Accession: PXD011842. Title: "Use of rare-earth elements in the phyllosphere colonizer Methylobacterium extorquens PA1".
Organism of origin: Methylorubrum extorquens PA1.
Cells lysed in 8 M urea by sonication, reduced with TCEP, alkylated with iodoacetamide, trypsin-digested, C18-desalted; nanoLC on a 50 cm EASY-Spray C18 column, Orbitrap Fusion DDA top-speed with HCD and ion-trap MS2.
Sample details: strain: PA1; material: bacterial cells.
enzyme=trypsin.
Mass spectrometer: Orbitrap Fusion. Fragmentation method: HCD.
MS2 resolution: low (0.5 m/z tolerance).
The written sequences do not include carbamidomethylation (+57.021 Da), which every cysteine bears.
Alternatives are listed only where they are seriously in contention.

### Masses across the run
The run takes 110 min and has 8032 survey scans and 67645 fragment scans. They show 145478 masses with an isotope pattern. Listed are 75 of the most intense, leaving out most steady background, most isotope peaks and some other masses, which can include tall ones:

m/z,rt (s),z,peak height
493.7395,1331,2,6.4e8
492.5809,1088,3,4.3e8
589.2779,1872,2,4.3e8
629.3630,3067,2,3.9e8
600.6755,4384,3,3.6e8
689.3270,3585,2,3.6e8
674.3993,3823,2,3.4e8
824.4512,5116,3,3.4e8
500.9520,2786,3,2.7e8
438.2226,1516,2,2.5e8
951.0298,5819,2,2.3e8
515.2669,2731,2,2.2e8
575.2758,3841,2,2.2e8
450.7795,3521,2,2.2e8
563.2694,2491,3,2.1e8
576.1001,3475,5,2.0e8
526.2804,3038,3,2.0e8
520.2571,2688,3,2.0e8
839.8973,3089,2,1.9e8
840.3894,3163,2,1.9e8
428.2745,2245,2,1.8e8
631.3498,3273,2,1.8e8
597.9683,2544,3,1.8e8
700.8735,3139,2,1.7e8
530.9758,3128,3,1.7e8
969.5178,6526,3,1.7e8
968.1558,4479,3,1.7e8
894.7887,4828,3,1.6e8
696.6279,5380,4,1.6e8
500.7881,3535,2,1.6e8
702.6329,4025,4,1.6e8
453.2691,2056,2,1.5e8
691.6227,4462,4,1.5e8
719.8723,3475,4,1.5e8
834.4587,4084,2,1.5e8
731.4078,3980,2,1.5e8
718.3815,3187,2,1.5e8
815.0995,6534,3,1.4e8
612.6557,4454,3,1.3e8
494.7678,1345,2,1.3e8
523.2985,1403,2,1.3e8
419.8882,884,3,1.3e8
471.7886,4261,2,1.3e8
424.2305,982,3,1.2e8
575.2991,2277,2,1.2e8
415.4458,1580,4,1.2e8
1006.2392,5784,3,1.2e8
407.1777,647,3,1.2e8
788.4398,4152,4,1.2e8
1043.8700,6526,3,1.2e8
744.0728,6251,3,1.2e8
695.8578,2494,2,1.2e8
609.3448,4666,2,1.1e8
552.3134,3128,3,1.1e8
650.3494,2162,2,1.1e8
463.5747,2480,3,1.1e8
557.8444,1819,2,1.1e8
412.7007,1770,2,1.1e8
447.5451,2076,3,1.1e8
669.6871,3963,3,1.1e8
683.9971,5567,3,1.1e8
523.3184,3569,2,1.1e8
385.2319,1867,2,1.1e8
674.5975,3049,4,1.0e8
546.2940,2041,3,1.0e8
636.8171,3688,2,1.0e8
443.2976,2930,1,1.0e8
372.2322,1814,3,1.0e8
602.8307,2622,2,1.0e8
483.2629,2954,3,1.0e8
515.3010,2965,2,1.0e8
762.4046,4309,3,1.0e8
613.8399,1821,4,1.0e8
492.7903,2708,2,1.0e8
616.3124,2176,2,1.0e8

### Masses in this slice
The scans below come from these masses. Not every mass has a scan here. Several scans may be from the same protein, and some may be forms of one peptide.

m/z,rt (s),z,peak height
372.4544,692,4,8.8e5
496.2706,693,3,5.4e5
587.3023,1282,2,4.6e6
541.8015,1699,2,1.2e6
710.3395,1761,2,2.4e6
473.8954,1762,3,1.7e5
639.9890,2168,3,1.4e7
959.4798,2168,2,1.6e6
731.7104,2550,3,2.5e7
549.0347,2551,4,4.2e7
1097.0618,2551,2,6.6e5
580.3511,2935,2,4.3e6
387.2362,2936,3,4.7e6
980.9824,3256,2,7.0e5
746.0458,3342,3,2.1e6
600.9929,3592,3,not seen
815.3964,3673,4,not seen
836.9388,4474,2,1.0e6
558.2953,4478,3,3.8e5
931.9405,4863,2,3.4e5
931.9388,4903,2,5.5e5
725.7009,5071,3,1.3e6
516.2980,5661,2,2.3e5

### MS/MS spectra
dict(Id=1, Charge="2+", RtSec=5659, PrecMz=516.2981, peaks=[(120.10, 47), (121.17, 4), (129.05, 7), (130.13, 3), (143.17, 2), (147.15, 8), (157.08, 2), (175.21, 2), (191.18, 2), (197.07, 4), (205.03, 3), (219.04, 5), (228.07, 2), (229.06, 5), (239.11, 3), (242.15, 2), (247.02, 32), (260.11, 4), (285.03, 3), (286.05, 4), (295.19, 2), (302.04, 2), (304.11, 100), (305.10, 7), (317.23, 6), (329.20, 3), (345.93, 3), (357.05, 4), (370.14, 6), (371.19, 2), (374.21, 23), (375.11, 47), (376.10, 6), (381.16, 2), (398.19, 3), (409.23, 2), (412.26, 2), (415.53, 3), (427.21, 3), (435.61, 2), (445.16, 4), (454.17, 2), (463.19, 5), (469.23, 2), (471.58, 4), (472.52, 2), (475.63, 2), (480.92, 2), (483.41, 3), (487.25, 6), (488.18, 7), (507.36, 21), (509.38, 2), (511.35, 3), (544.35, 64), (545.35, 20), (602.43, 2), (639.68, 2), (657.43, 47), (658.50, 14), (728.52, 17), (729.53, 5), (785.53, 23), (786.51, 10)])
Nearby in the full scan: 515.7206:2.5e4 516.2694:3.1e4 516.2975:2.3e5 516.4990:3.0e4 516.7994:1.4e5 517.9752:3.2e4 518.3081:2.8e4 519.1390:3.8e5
Proposed sequence: [+27.9949]-AFGALGIGGLK (very likely)
From: Methylenetetrahydrofolate dehydrogenase (mtdA, A0A1P8QVR4, Methylorubrum extorquens)
Assigned peaks: immonium F 120.10, y1 147.15, a2 219.04, b2-H2O 229.06, y2-H2O 242.15, b2 247.02, y2 260.11, b3-H2O 286.05, b3 304.11, y3 317.23, y4 374.21, b4 375.11, b4 isotope 376.10, y5 487.25, b5 488.18, precursor-H2O^2 507.36, y6 544.35, y7 657.43, y7 isotope 658.50, y8 728.52, y8 isotope 729.53, y9 785.53, y9 isotope 786.51

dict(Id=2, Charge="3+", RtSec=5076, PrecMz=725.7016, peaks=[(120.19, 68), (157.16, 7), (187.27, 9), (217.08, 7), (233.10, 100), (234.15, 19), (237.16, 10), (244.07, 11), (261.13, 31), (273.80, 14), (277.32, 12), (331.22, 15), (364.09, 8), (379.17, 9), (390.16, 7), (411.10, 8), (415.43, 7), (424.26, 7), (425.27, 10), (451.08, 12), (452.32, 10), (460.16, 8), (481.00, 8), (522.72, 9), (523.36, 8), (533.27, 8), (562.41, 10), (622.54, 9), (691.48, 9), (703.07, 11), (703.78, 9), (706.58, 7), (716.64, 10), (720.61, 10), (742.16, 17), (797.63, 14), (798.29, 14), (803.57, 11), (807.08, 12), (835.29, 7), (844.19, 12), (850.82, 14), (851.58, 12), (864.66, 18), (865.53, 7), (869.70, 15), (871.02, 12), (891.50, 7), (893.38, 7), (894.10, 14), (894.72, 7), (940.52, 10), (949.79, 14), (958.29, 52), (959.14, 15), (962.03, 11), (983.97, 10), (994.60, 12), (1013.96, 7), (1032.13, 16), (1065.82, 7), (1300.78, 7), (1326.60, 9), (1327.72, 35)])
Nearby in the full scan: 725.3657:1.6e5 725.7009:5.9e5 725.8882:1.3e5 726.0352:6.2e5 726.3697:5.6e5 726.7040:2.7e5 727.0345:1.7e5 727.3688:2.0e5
Proposed sequence: LFESSEGVFDAEEIYKLAK (very likely)
From: Methylenetetrahydrofolate dehydrogenase (mtdA, A0A1P8QVR4, Methylorubrum extorquens)
Assigned peaks: immonium F 120.19, a2 233.10, b2 261.13, y3 331.22, b3 390.16, y9^2 533.27, y5 622.54, y13^2 742.16, y14-H2O^2 797.63, y7 864.66, y7 isotope 865.53, y16^2 893.38, y17^2 958.29, y11 1326.60

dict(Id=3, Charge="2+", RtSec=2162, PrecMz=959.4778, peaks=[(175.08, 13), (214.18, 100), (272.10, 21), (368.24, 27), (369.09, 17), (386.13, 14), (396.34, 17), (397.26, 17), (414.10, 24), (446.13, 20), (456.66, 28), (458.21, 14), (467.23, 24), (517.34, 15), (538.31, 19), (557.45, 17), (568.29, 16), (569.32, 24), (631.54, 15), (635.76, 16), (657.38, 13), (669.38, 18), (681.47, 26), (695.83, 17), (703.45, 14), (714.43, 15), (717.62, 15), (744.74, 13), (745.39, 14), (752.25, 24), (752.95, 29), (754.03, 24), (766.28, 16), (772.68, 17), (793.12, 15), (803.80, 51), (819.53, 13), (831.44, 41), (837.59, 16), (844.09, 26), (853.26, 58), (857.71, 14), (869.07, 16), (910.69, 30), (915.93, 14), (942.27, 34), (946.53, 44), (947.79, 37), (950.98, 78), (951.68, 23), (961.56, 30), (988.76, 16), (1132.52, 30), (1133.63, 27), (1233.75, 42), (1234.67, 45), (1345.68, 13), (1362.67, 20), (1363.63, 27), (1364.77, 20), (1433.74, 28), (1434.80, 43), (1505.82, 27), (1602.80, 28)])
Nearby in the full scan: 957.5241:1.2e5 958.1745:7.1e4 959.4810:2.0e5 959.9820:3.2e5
Proposed sequence: VNVTAAETADDASRAEAVK (near certain)
From: Methylenetetrahydrofolate dehydrogenase (mtdA, A0A1P8QVR4, Methylorubrum extorquens)
Assigned peaks: b2 214.18, b4-H2O 396.34, b5-H2O 467.23, y5 517.34, b6-H2O 538.31, a7 657.38, y14^2 717.62, y15^2 752.95, y16^2 803.80, y8 831.44, y17-H2O^2 844.09, y17^2 853.26, y9 946.53, y11 1132.52, y11 isotope 1133.63, y12 1233.75, y13-NH3 1345.68, y13 1362.67, y14 1433.74

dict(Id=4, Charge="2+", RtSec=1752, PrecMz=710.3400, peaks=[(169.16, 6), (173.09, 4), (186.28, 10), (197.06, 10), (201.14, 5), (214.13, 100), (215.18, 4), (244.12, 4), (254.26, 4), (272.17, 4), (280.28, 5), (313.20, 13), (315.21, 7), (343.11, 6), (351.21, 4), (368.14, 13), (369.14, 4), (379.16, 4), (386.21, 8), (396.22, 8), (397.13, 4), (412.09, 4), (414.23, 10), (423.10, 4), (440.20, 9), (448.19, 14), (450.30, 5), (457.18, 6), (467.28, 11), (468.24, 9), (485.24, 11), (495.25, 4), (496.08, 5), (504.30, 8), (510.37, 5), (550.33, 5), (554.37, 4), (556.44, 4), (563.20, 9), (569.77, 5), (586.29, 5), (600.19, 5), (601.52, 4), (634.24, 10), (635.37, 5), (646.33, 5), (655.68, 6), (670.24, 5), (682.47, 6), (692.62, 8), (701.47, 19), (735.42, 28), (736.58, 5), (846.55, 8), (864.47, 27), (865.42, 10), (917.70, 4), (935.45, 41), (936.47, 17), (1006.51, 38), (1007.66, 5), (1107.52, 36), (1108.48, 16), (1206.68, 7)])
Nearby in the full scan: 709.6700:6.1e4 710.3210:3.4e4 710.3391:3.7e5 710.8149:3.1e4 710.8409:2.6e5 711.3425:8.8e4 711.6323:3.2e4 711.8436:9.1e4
Against scan 3, this peptide measures about 498.28 Da lighter. Shared peaks include that scan's b2. Moved by the same mass: scan 3's y9 to 448.19 (y4 here), y11 to 634.24 (y6 here), y12 to 735.42 (y7 here), y13 to 864.47 (y8 here), y14 to 935.45 (y9 here).
Proposed sequence: VNVTAAETADDASR (near certain)
From: Methylenetetrahydrofolate dehydrogenase (mtdA, A0A1P8QVR4, Methylorubrum extorquens)
Assigned peaks: a2 186.28, b2-NH3 197.06, b2 214.13, y2-H2O 244.12, b3 313.20, y3-H2O 315.21, y7^2 368.14, a4 386.21, b4-H2O 396.22, b4 414.23, y4 448.19, b5-H2O 467.28, b5 485.24, y11^2 554.37, b6 556.44, y5 563.20, y6 634.24, y6 isotope 635.37, precursor-H2O^2 701.47, y7 735.42, y7 isotope 736.58, y8 864.47, y8 isotope 865.42, y9 935.45, y9 isotope 936.47, y10 1006.51, y10 isotope 1007.66, y11 1107.52, y11 isotope 1108.48, y12 1206.68

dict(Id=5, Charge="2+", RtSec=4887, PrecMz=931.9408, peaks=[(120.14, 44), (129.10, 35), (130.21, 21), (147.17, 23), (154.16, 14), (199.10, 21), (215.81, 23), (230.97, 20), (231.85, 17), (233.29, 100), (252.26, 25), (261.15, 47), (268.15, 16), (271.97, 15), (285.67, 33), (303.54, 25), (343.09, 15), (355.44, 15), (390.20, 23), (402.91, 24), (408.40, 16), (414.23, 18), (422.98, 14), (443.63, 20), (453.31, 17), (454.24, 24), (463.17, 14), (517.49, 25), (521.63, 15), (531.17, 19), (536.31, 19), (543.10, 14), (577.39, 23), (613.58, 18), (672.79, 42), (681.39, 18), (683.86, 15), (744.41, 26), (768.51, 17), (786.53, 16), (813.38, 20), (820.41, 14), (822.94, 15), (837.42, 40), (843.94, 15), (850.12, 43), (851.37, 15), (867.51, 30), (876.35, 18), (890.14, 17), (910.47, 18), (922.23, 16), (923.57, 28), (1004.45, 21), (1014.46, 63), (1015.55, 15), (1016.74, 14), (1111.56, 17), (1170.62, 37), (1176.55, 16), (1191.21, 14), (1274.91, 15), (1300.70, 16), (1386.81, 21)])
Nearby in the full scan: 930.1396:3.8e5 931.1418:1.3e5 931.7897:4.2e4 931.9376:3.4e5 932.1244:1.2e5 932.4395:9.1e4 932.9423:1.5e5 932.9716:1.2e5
Against scan 2, this peptide measures about 312.22 Da lighter. The peaks in common include that scan's b2 and b3. Moved by the same mass: that scan's y11 to 1014.46 (y8 here).
Proposed sequence: LFESSEGVFDAEEIYK (near certain)
From: Methylenetetrahydrofolate dehydrogenase (mtdA, A0A1P8QVR4, Methylorubrum extorquens)
Assigned peaks: immonium F 120.14, y1-H2O 129.10, y1 147.17, a2 233.29, b2 261.15, b3 390.20, a5 536.31, y5 681.39, y7 867.51, y8 1014.46, y8 isotope 1015.55, b10 1111.56, y10 1170.62, y12 1386.81

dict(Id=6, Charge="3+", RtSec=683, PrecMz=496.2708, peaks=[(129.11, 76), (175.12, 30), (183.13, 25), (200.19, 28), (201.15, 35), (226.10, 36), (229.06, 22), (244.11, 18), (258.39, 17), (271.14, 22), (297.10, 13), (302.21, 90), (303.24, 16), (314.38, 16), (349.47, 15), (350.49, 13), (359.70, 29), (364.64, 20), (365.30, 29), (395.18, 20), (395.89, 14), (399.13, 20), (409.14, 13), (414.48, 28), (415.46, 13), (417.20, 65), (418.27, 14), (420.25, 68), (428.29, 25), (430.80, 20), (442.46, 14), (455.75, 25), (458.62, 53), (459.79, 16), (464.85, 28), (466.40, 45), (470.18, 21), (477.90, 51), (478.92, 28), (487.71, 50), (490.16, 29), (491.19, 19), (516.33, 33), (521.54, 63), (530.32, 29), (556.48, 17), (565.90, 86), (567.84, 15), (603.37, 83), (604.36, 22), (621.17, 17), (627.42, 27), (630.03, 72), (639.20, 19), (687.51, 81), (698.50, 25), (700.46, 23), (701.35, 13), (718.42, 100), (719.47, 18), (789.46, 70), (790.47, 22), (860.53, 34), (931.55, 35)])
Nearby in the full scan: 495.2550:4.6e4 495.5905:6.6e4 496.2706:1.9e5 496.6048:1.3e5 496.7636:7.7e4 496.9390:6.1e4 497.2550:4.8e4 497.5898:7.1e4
Proposed sequence: LDKAQAAADSVNKR (near certain)
From: Methylenetetrahydrofolate dehydrogenase (mtdA, A0A1P8QVR4, Methylorubrum extorquens)
Assigned peaks: y1 175.12, a2 201.15, b2 229.06, y5^2 302.21, y2 303.24, b6^2 314.38, y6^2 359.70, y7^2 395.18, y3 417.20, y3 isotope 418.27, y12^3 420.25, b4 428.29, y8^2 430.80, y13^3 458.62, y9^2 466.40, y4 516.33, y10^2 530.32, b5 556.48, y11^2 565.90, y5 603.37, y5 isotope 604.36, b6 627.42, y12^2 630.03, y13^2 687.51, b7 698.50, y6 718.42, y6 isotope 719.47, y7 789.46, y7 isotope 790.47, y8 860.53, y9 931.55

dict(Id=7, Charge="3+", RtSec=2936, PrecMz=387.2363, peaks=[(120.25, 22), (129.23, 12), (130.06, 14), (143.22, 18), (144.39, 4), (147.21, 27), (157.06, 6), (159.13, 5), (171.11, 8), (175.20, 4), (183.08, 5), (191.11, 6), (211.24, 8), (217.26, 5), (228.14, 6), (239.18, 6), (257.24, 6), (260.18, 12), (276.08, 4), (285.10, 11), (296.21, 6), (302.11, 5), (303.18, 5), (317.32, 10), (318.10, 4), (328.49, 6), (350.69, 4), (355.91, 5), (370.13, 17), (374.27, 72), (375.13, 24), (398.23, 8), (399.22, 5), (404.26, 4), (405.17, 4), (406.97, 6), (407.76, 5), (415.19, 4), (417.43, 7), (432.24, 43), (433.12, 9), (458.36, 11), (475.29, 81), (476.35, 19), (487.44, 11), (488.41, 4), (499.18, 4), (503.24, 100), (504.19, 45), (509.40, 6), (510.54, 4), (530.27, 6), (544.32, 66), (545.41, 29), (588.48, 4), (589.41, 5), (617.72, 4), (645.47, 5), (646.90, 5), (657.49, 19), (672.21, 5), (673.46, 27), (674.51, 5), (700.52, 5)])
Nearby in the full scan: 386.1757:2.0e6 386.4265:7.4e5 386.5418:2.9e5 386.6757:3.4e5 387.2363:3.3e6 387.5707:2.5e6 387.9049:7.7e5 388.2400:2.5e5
Compared with scan 1, this peptide measures about 128.11 Da heavier. The peaks in common include that scan's y1, y2, y3, y4, y5, y6 and y7. Shifted by that mass: scan 1's b3 to 432.24 (b4 here), b4 to 503.24 (b5 here).
Proposed sequence: RAFGALGIGGLK (near certain)
From: Methylenetetrahydrofolate dehydrogenase (mtdA, A0A1P8QVR4, Methylorubrum extorquens)
Assigned peaks: immonium F 120.25, a1 or y1-H2O 129.23, y1-NH3 130.06, y1 147.21, b2 228.14, y2 260.18, y3 317.32, y4 374.27, b4 432.24, b4 isotope 433.12, a5 475.29, y5 487.44, y5 isotope 488.41, b5 503.24, b5 isotope 504.19, y6 544.32, y6 isotope 545.41, y7 657.49, b7 673.46, b7 isotope 674.51

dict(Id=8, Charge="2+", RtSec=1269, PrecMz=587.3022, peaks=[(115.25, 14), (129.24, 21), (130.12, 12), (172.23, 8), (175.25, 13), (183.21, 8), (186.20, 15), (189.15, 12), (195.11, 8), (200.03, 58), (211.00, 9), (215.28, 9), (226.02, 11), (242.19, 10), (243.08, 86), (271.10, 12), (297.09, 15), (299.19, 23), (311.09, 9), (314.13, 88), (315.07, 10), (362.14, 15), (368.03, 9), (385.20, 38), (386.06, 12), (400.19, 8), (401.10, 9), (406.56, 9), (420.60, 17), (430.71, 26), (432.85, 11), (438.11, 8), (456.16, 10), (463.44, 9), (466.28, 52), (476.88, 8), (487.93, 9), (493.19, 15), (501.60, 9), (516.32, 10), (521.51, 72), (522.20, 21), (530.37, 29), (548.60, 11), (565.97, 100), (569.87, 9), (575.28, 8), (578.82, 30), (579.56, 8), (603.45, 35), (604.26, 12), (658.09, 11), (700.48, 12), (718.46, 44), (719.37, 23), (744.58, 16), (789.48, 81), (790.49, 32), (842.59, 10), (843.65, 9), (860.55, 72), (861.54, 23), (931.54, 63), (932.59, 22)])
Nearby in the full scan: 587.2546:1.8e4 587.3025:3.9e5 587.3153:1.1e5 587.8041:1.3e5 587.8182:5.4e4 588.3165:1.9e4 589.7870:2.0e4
Relative to scan 6, this peptide measures about 313.20 Da lighter. Recurring here: that scan's y4, y5, y6, y7, y8, y9, y9^2 and y10^2. Moved by the same mass: that scan's b5 to 243.08 (b2 here), b6 to 314.13 (b3 here), b7 to 385.20 (b4 here).
Proposed sequence: [+43.0058]-AQAAADSVNKR (very likely)
From: Methylenetetrahydrofolate dehydrogenase (mtdA, A0A1P8QVR4, Methylorubrum extorquens)
Assigned peaks: y1 175.25, b2 243.08, b3-NH3 297.09, b3 314.13, b4 385.20, b4 isotope 386.06, b5-H2O 438.11, y9^2 466.28, y4 516.32, y10^2 530.37, y5 603.45, y5 isotope 604.26, y6 718.46, y6 isotope 719.37, y7 789.48, y7 isotope 790.49, y8 860.55, y8 isotope 861.54, y9 931.54, y9 isotope 932.59

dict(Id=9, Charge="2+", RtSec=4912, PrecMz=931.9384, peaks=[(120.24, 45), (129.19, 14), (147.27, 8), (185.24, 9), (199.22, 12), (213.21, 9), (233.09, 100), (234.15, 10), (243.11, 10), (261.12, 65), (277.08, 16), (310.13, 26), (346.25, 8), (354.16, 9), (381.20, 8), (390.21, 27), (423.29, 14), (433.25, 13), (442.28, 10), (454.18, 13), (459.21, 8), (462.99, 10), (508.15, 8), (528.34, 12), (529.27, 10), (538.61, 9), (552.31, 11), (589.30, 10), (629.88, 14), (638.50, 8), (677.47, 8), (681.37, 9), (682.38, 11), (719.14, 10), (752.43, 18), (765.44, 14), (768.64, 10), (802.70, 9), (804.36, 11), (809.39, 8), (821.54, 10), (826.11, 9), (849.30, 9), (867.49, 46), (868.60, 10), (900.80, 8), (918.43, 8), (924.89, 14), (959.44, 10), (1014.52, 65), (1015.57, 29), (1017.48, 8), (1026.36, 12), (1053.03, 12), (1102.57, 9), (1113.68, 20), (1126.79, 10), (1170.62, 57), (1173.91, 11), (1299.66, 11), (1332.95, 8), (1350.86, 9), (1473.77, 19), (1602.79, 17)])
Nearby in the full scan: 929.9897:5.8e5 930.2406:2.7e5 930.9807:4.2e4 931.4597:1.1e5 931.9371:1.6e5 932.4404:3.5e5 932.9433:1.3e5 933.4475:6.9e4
Same precursor as scan 5 and at about the same time. Recurring here: that scan's b2, b3, y1, y5, y7, y8 and y10.
Proposed sequence: LFESSEGVFDAEEIYK (near certain)
From: Methylenetetrahydrofolate dehydrogenase (mtdA, A0A1P8QVR4, Methylorubrum extorquens)
Assigned peaks: immonium F 120.24, y1-H2O 129.19, y1 147.27, a2 233.09, b2-H2O 243.11, b2 261.12, y2 310.13, b3 390.21, y3 423.29, b4-H2O 459.21, y8^2 508.15, y4 552.31, y5 681.37, y6 752.43, y7 867.49, y7 isotope 868.60, y8 1014.52, y8 isotope 1015.57, y9 1113.68, y10 1170.62, y11 1299.66, y13 1473.77, y14 1602.79

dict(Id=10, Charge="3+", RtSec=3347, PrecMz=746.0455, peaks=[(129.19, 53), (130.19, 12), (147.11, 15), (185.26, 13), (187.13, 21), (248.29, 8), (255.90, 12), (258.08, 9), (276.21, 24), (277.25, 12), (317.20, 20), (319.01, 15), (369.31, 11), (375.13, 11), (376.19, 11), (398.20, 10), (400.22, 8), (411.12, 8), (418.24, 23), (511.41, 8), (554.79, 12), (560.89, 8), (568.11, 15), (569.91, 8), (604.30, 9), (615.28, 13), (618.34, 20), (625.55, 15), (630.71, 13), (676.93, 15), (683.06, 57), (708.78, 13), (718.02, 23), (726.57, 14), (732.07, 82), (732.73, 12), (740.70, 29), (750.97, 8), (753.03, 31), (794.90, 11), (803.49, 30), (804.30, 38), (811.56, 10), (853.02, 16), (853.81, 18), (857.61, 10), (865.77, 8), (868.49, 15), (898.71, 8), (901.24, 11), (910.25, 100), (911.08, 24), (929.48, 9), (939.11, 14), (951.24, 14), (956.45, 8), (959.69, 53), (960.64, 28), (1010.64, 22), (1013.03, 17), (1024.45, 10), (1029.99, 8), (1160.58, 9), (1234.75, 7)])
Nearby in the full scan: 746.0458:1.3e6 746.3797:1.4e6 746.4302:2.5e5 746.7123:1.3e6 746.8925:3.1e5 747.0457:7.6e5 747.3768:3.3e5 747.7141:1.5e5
Proposed sequence: [+43.0058]-FKVNVTAAETADDASRAEAVK (long shot)
From: Methylenetetrahydrofolate dehydrogenase (mtdA, A0A1P8QVR4, Methylorubrum extorquens), if the peptide is right
Assigned peaks: y1-H2O 129.19, y1 147.11, y3 317.20, b3-H2O 400.22, b3 418.24, y20^3 683.06, y15^2 753.03, b7 or y16^2 803.49, y17^2 853.02, y18^2 910.25, y9-NH3 929.48, y19^2 959.69

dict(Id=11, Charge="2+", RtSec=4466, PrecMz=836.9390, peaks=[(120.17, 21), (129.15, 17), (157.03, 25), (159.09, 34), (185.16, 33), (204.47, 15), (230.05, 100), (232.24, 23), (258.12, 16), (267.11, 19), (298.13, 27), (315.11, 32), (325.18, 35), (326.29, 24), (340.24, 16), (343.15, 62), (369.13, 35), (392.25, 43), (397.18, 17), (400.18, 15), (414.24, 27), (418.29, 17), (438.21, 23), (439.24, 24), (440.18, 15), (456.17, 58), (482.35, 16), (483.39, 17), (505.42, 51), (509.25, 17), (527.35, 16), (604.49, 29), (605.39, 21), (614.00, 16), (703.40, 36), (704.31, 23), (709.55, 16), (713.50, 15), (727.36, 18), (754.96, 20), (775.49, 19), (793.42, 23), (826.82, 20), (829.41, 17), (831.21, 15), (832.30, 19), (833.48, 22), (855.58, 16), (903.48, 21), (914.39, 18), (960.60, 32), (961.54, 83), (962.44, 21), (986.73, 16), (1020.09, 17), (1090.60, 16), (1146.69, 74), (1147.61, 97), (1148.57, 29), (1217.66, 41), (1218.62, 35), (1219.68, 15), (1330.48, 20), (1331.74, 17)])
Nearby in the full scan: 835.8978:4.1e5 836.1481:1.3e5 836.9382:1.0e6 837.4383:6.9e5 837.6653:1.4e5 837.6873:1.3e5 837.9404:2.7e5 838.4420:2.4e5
Proposed sequence: SAALLAGEGAEVVLCGR (near certain)
From: Methylenetetrahydrofolate dehydrogenase (mtdA, A0A1P8QVR4, Methylorubrum extorquens)
Assigned peaks: y1-H2O 157.03, b2 159.09, b3 230.05, y2 232.24, b4-H2O 325.18, b4 343.15, y3 392.25, b5-H2O 438.21, b5 456.17, y4 505.42, b6-H2O 509.25, b6 527.35, y5 604.49, y6 703.40, b8 713.50, y16^2 793.42, y7 832.30, y8 903.48, y9 960.60, y11 1146.69, y12 1217.66, y12 isotope 1218.62

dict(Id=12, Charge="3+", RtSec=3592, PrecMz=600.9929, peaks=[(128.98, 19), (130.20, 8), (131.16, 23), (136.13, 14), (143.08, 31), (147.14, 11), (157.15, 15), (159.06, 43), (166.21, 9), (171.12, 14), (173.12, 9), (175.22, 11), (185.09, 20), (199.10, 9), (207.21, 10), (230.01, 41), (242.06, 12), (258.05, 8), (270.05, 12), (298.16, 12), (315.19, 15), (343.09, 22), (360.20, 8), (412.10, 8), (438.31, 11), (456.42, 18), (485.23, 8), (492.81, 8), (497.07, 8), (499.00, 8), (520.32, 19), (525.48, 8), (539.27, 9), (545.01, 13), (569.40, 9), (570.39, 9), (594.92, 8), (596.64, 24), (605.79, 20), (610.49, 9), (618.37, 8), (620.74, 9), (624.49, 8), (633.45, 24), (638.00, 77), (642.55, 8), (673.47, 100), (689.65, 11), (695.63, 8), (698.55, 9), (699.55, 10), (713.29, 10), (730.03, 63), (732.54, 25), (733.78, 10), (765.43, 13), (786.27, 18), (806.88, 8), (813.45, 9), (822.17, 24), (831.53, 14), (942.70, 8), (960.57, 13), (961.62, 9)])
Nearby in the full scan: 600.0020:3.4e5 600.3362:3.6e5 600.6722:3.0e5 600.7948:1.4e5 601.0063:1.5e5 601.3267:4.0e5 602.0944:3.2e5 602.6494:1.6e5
Compared with scan 11, this peptide measures about 128.09 Da heavier. Recurring here: that scan's b2, b3, b4, b5 and b8. Shifted by that mass: that scan's y2 to 360.20 (y3 here), y3 to 520.32 (y4 here), y4 to 633.45 (y5 here), y5 to 732.54 (y6 here), y6 to 831.53 (y7 here).
Proposed sequence: SAALLAGEGAEVVLCGRK (near certain)
From: Methylenetetrahydrofolate dehydrogenase (mtdA, A0A1P8QVR4, Methylorubrum extorquens)
Assigned peaks: a2 131.16, y1 147.14, b2 159.06, b3 230.01, b4 343.09, y3 360.20, b5-H2O 438.31, b5 456.42, y4 520.32, y10^2 545.01, y5 633.45, y12^2 638.00, y13^2 673.47, b8 713.29, y14^2 730.03, y6 732.54, y16^2 822.17, y7 831.53, y8-H2O 942.70, y8 960.57, y8 isotope 961.62

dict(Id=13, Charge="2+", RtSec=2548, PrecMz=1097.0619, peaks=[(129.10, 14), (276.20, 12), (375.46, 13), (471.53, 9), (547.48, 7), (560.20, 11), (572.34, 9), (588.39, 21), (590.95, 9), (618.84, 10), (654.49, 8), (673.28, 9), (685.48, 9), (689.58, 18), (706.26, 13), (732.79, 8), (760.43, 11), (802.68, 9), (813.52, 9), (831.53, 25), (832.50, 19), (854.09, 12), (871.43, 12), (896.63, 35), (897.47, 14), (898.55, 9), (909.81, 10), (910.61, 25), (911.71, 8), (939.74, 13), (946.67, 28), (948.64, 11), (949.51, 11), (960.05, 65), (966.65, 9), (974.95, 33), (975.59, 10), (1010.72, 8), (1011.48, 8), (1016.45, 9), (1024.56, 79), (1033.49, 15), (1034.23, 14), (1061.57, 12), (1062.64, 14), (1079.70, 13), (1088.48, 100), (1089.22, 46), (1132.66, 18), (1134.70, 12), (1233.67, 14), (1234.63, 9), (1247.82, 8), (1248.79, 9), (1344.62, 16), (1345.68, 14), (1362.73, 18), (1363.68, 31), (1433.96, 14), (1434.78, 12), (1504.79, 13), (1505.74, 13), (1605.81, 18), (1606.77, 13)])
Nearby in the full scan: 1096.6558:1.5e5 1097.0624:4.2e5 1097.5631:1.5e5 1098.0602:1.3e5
Proposed sequence: FKVNVTAAETADDASRAEAVK (near certain)
From: Methylenetetrahydrofolate dehydrogenase (mtdA, A0A1P8QVR4, Methylorubrum extorquens)
Assigned peaks: y1-H2O 129.10, b2 276.20, b5 588.39, b6 689.58, y7 or b7 760.43, b8-H2O or y8-H2O 813.52, y8 or b8 831.53, y9 946.67, b19^2 974.95, y10 1061.57, precursor-H2O^2 1088.48, y11 or b11 1132.66, y12 1233.67, y12 isotope 1234.63, b12 1247.82, b13-H2O or y13-H2O 1344.62, y13 or b13 1362.73, y15 1504.79, y15 isotope 1505.74, y16 1605.81, y16 isotope 1606.77

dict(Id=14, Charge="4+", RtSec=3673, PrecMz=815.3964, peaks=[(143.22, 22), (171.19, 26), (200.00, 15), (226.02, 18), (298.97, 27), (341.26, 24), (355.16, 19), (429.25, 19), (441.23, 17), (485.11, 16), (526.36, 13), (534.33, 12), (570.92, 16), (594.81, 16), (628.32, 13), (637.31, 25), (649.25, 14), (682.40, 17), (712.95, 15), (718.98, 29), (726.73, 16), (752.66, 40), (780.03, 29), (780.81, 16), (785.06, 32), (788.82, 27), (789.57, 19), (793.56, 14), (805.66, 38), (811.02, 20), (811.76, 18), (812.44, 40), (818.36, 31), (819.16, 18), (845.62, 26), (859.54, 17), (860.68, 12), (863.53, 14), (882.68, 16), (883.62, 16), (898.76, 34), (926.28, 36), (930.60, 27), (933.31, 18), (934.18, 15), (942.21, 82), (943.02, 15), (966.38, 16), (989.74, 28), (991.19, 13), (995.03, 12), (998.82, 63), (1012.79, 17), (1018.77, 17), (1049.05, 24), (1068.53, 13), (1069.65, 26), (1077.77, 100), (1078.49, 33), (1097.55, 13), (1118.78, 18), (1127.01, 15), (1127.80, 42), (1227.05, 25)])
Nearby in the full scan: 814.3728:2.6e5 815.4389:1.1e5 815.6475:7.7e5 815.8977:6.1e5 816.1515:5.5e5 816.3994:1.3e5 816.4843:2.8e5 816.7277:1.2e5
Proposed sequence: unassigned

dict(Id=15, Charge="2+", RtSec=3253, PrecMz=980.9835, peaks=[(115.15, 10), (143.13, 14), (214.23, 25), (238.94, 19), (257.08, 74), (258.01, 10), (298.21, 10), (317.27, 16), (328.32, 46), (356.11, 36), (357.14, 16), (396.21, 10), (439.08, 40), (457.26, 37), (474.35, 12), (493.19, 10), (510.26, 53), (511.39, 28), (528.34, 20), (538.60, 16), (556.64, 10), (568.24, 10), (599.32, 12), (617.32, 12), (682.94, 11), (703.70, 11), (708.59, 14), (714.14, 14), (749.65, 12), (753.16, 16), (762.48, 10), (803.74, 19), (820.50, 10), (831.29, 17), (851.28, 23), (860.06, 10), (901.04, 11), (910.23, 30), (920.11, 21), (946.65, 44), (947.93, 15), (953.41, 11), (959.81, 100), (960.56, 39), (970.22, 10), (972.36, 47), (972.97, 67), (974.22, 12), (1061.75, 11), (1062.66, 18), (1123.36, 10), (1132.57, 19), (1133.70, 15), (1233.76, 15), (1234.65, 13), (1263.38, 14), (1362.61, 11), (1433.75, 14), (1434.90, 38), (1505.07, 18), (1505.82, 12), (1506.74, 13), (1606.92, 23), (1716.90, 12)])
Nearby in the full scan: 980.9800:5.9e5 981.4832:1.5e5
Against scan 3, this peptide measures about 43.01 Da heavier. Recurring here: scan 3's y8, y9, y11, y12, y13, y14, y15^2 and y16^2. Shifted by that mass: scan 3's b2 to 257.08.
Proposed sequence: [+43.0058]-VNVTAAETADDASRAEAVK (very likely)
From: Methylenetetrahydrofolate dehydrogenase (mtdA, A0A1P8QVR4, Methylorubrum extorquens)
Assigned peaks: a1 115.15, b1 143.13, b2-H2O 238.94, b2 257.08, y3 317.27, a3 328.32, b3 356.11, b4-H2O 439.08, b4 457.26, b5-H2O 510.26, b5 528.34, b6 599.32, y12^2 617.32, y14-H2O^2 708.59, y15^2 753.16, y16^2 803.74, y8 831.29, y18^2 910.23, y9 946.65, precursor-H2O^2 972.36, y10 1061.75, y11 1132.57, y11 isotope 1133.70, y12 1233.76, y12 isotope 1234.65, y13 1362.61, y14 1433.75

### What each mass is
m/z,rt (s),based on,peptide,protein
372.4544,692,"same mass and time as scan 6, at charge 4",LDKAQAAADSVNKR,mtdA
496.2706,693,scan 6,LDKAQAAADSVNKR,mtdA
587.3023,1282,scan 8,[+43.0058]-AQAAADSVNKR,mtdA
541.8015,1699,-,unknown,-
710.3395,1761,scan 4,VNVTAAETADDASR,mtdA
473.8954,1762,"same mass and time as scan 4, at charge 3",VNVTAAETADDASR,mtdA
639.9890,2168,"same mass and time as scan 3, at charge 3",VNVTAAETADDASRAEAVK,mtdA
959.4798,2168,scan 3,VNVTAAETADDASRAEAVK,mtdA
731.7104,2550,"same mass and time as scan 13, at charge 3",FKVNVTAAETADDASRAEAVK,mtdA
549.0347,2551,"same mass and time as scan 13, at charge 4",FKVNVTAAETADDASRAEAVK,mtdA
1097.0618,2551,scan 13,FKVNVTAAETADDASRAEAVK,mtdA
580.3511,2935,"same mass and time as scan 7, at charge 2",RAFGALGIGGLK,mtdA
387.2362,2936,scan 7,RAFGALGIGGLK,mtdA
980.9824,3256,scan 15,[+43.0058]-VNVTAAETADDASRAEAVK,mtdA
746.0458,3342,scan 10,[+43.0058]-FKVNVTAAETADDASRAEAVK (only a guess),"mtdA, if the peptide is right"
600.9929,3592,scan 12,SAALLAGEGAEVVLCGRK,mtdA
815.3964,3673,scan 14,unknown,-
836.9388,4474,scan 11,SAALLAGEGAEVVLCGR,mtdA
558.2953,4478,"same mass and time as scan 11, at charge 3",SAALLAGEGAEVVLCGR,mtdA
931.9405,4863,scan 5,LFESSEGVFDAEEIYK,mtdA
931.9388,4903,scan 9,LFESSEGVFDAEEIYK,mtdA
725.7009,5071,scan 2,LFESSEGVFDAEEIYKLAK,mtdA
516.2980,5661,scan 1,[+27.9949]-AFGALGIGGLK,mtdA

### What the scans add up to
- Scans 1, 2, 3, 4, 5, 6, 7, 8, 9, 11, 12, 13 and 15: 11 peptides of Methylenetetrahydrofolate dehydrogenase (mtdA, A0A1P8QVR4, Methylorubrum extorquens). These scans cover residues 136-188, 245-256 and 267-285 of its 288 residues. Scan 10 may belong here too.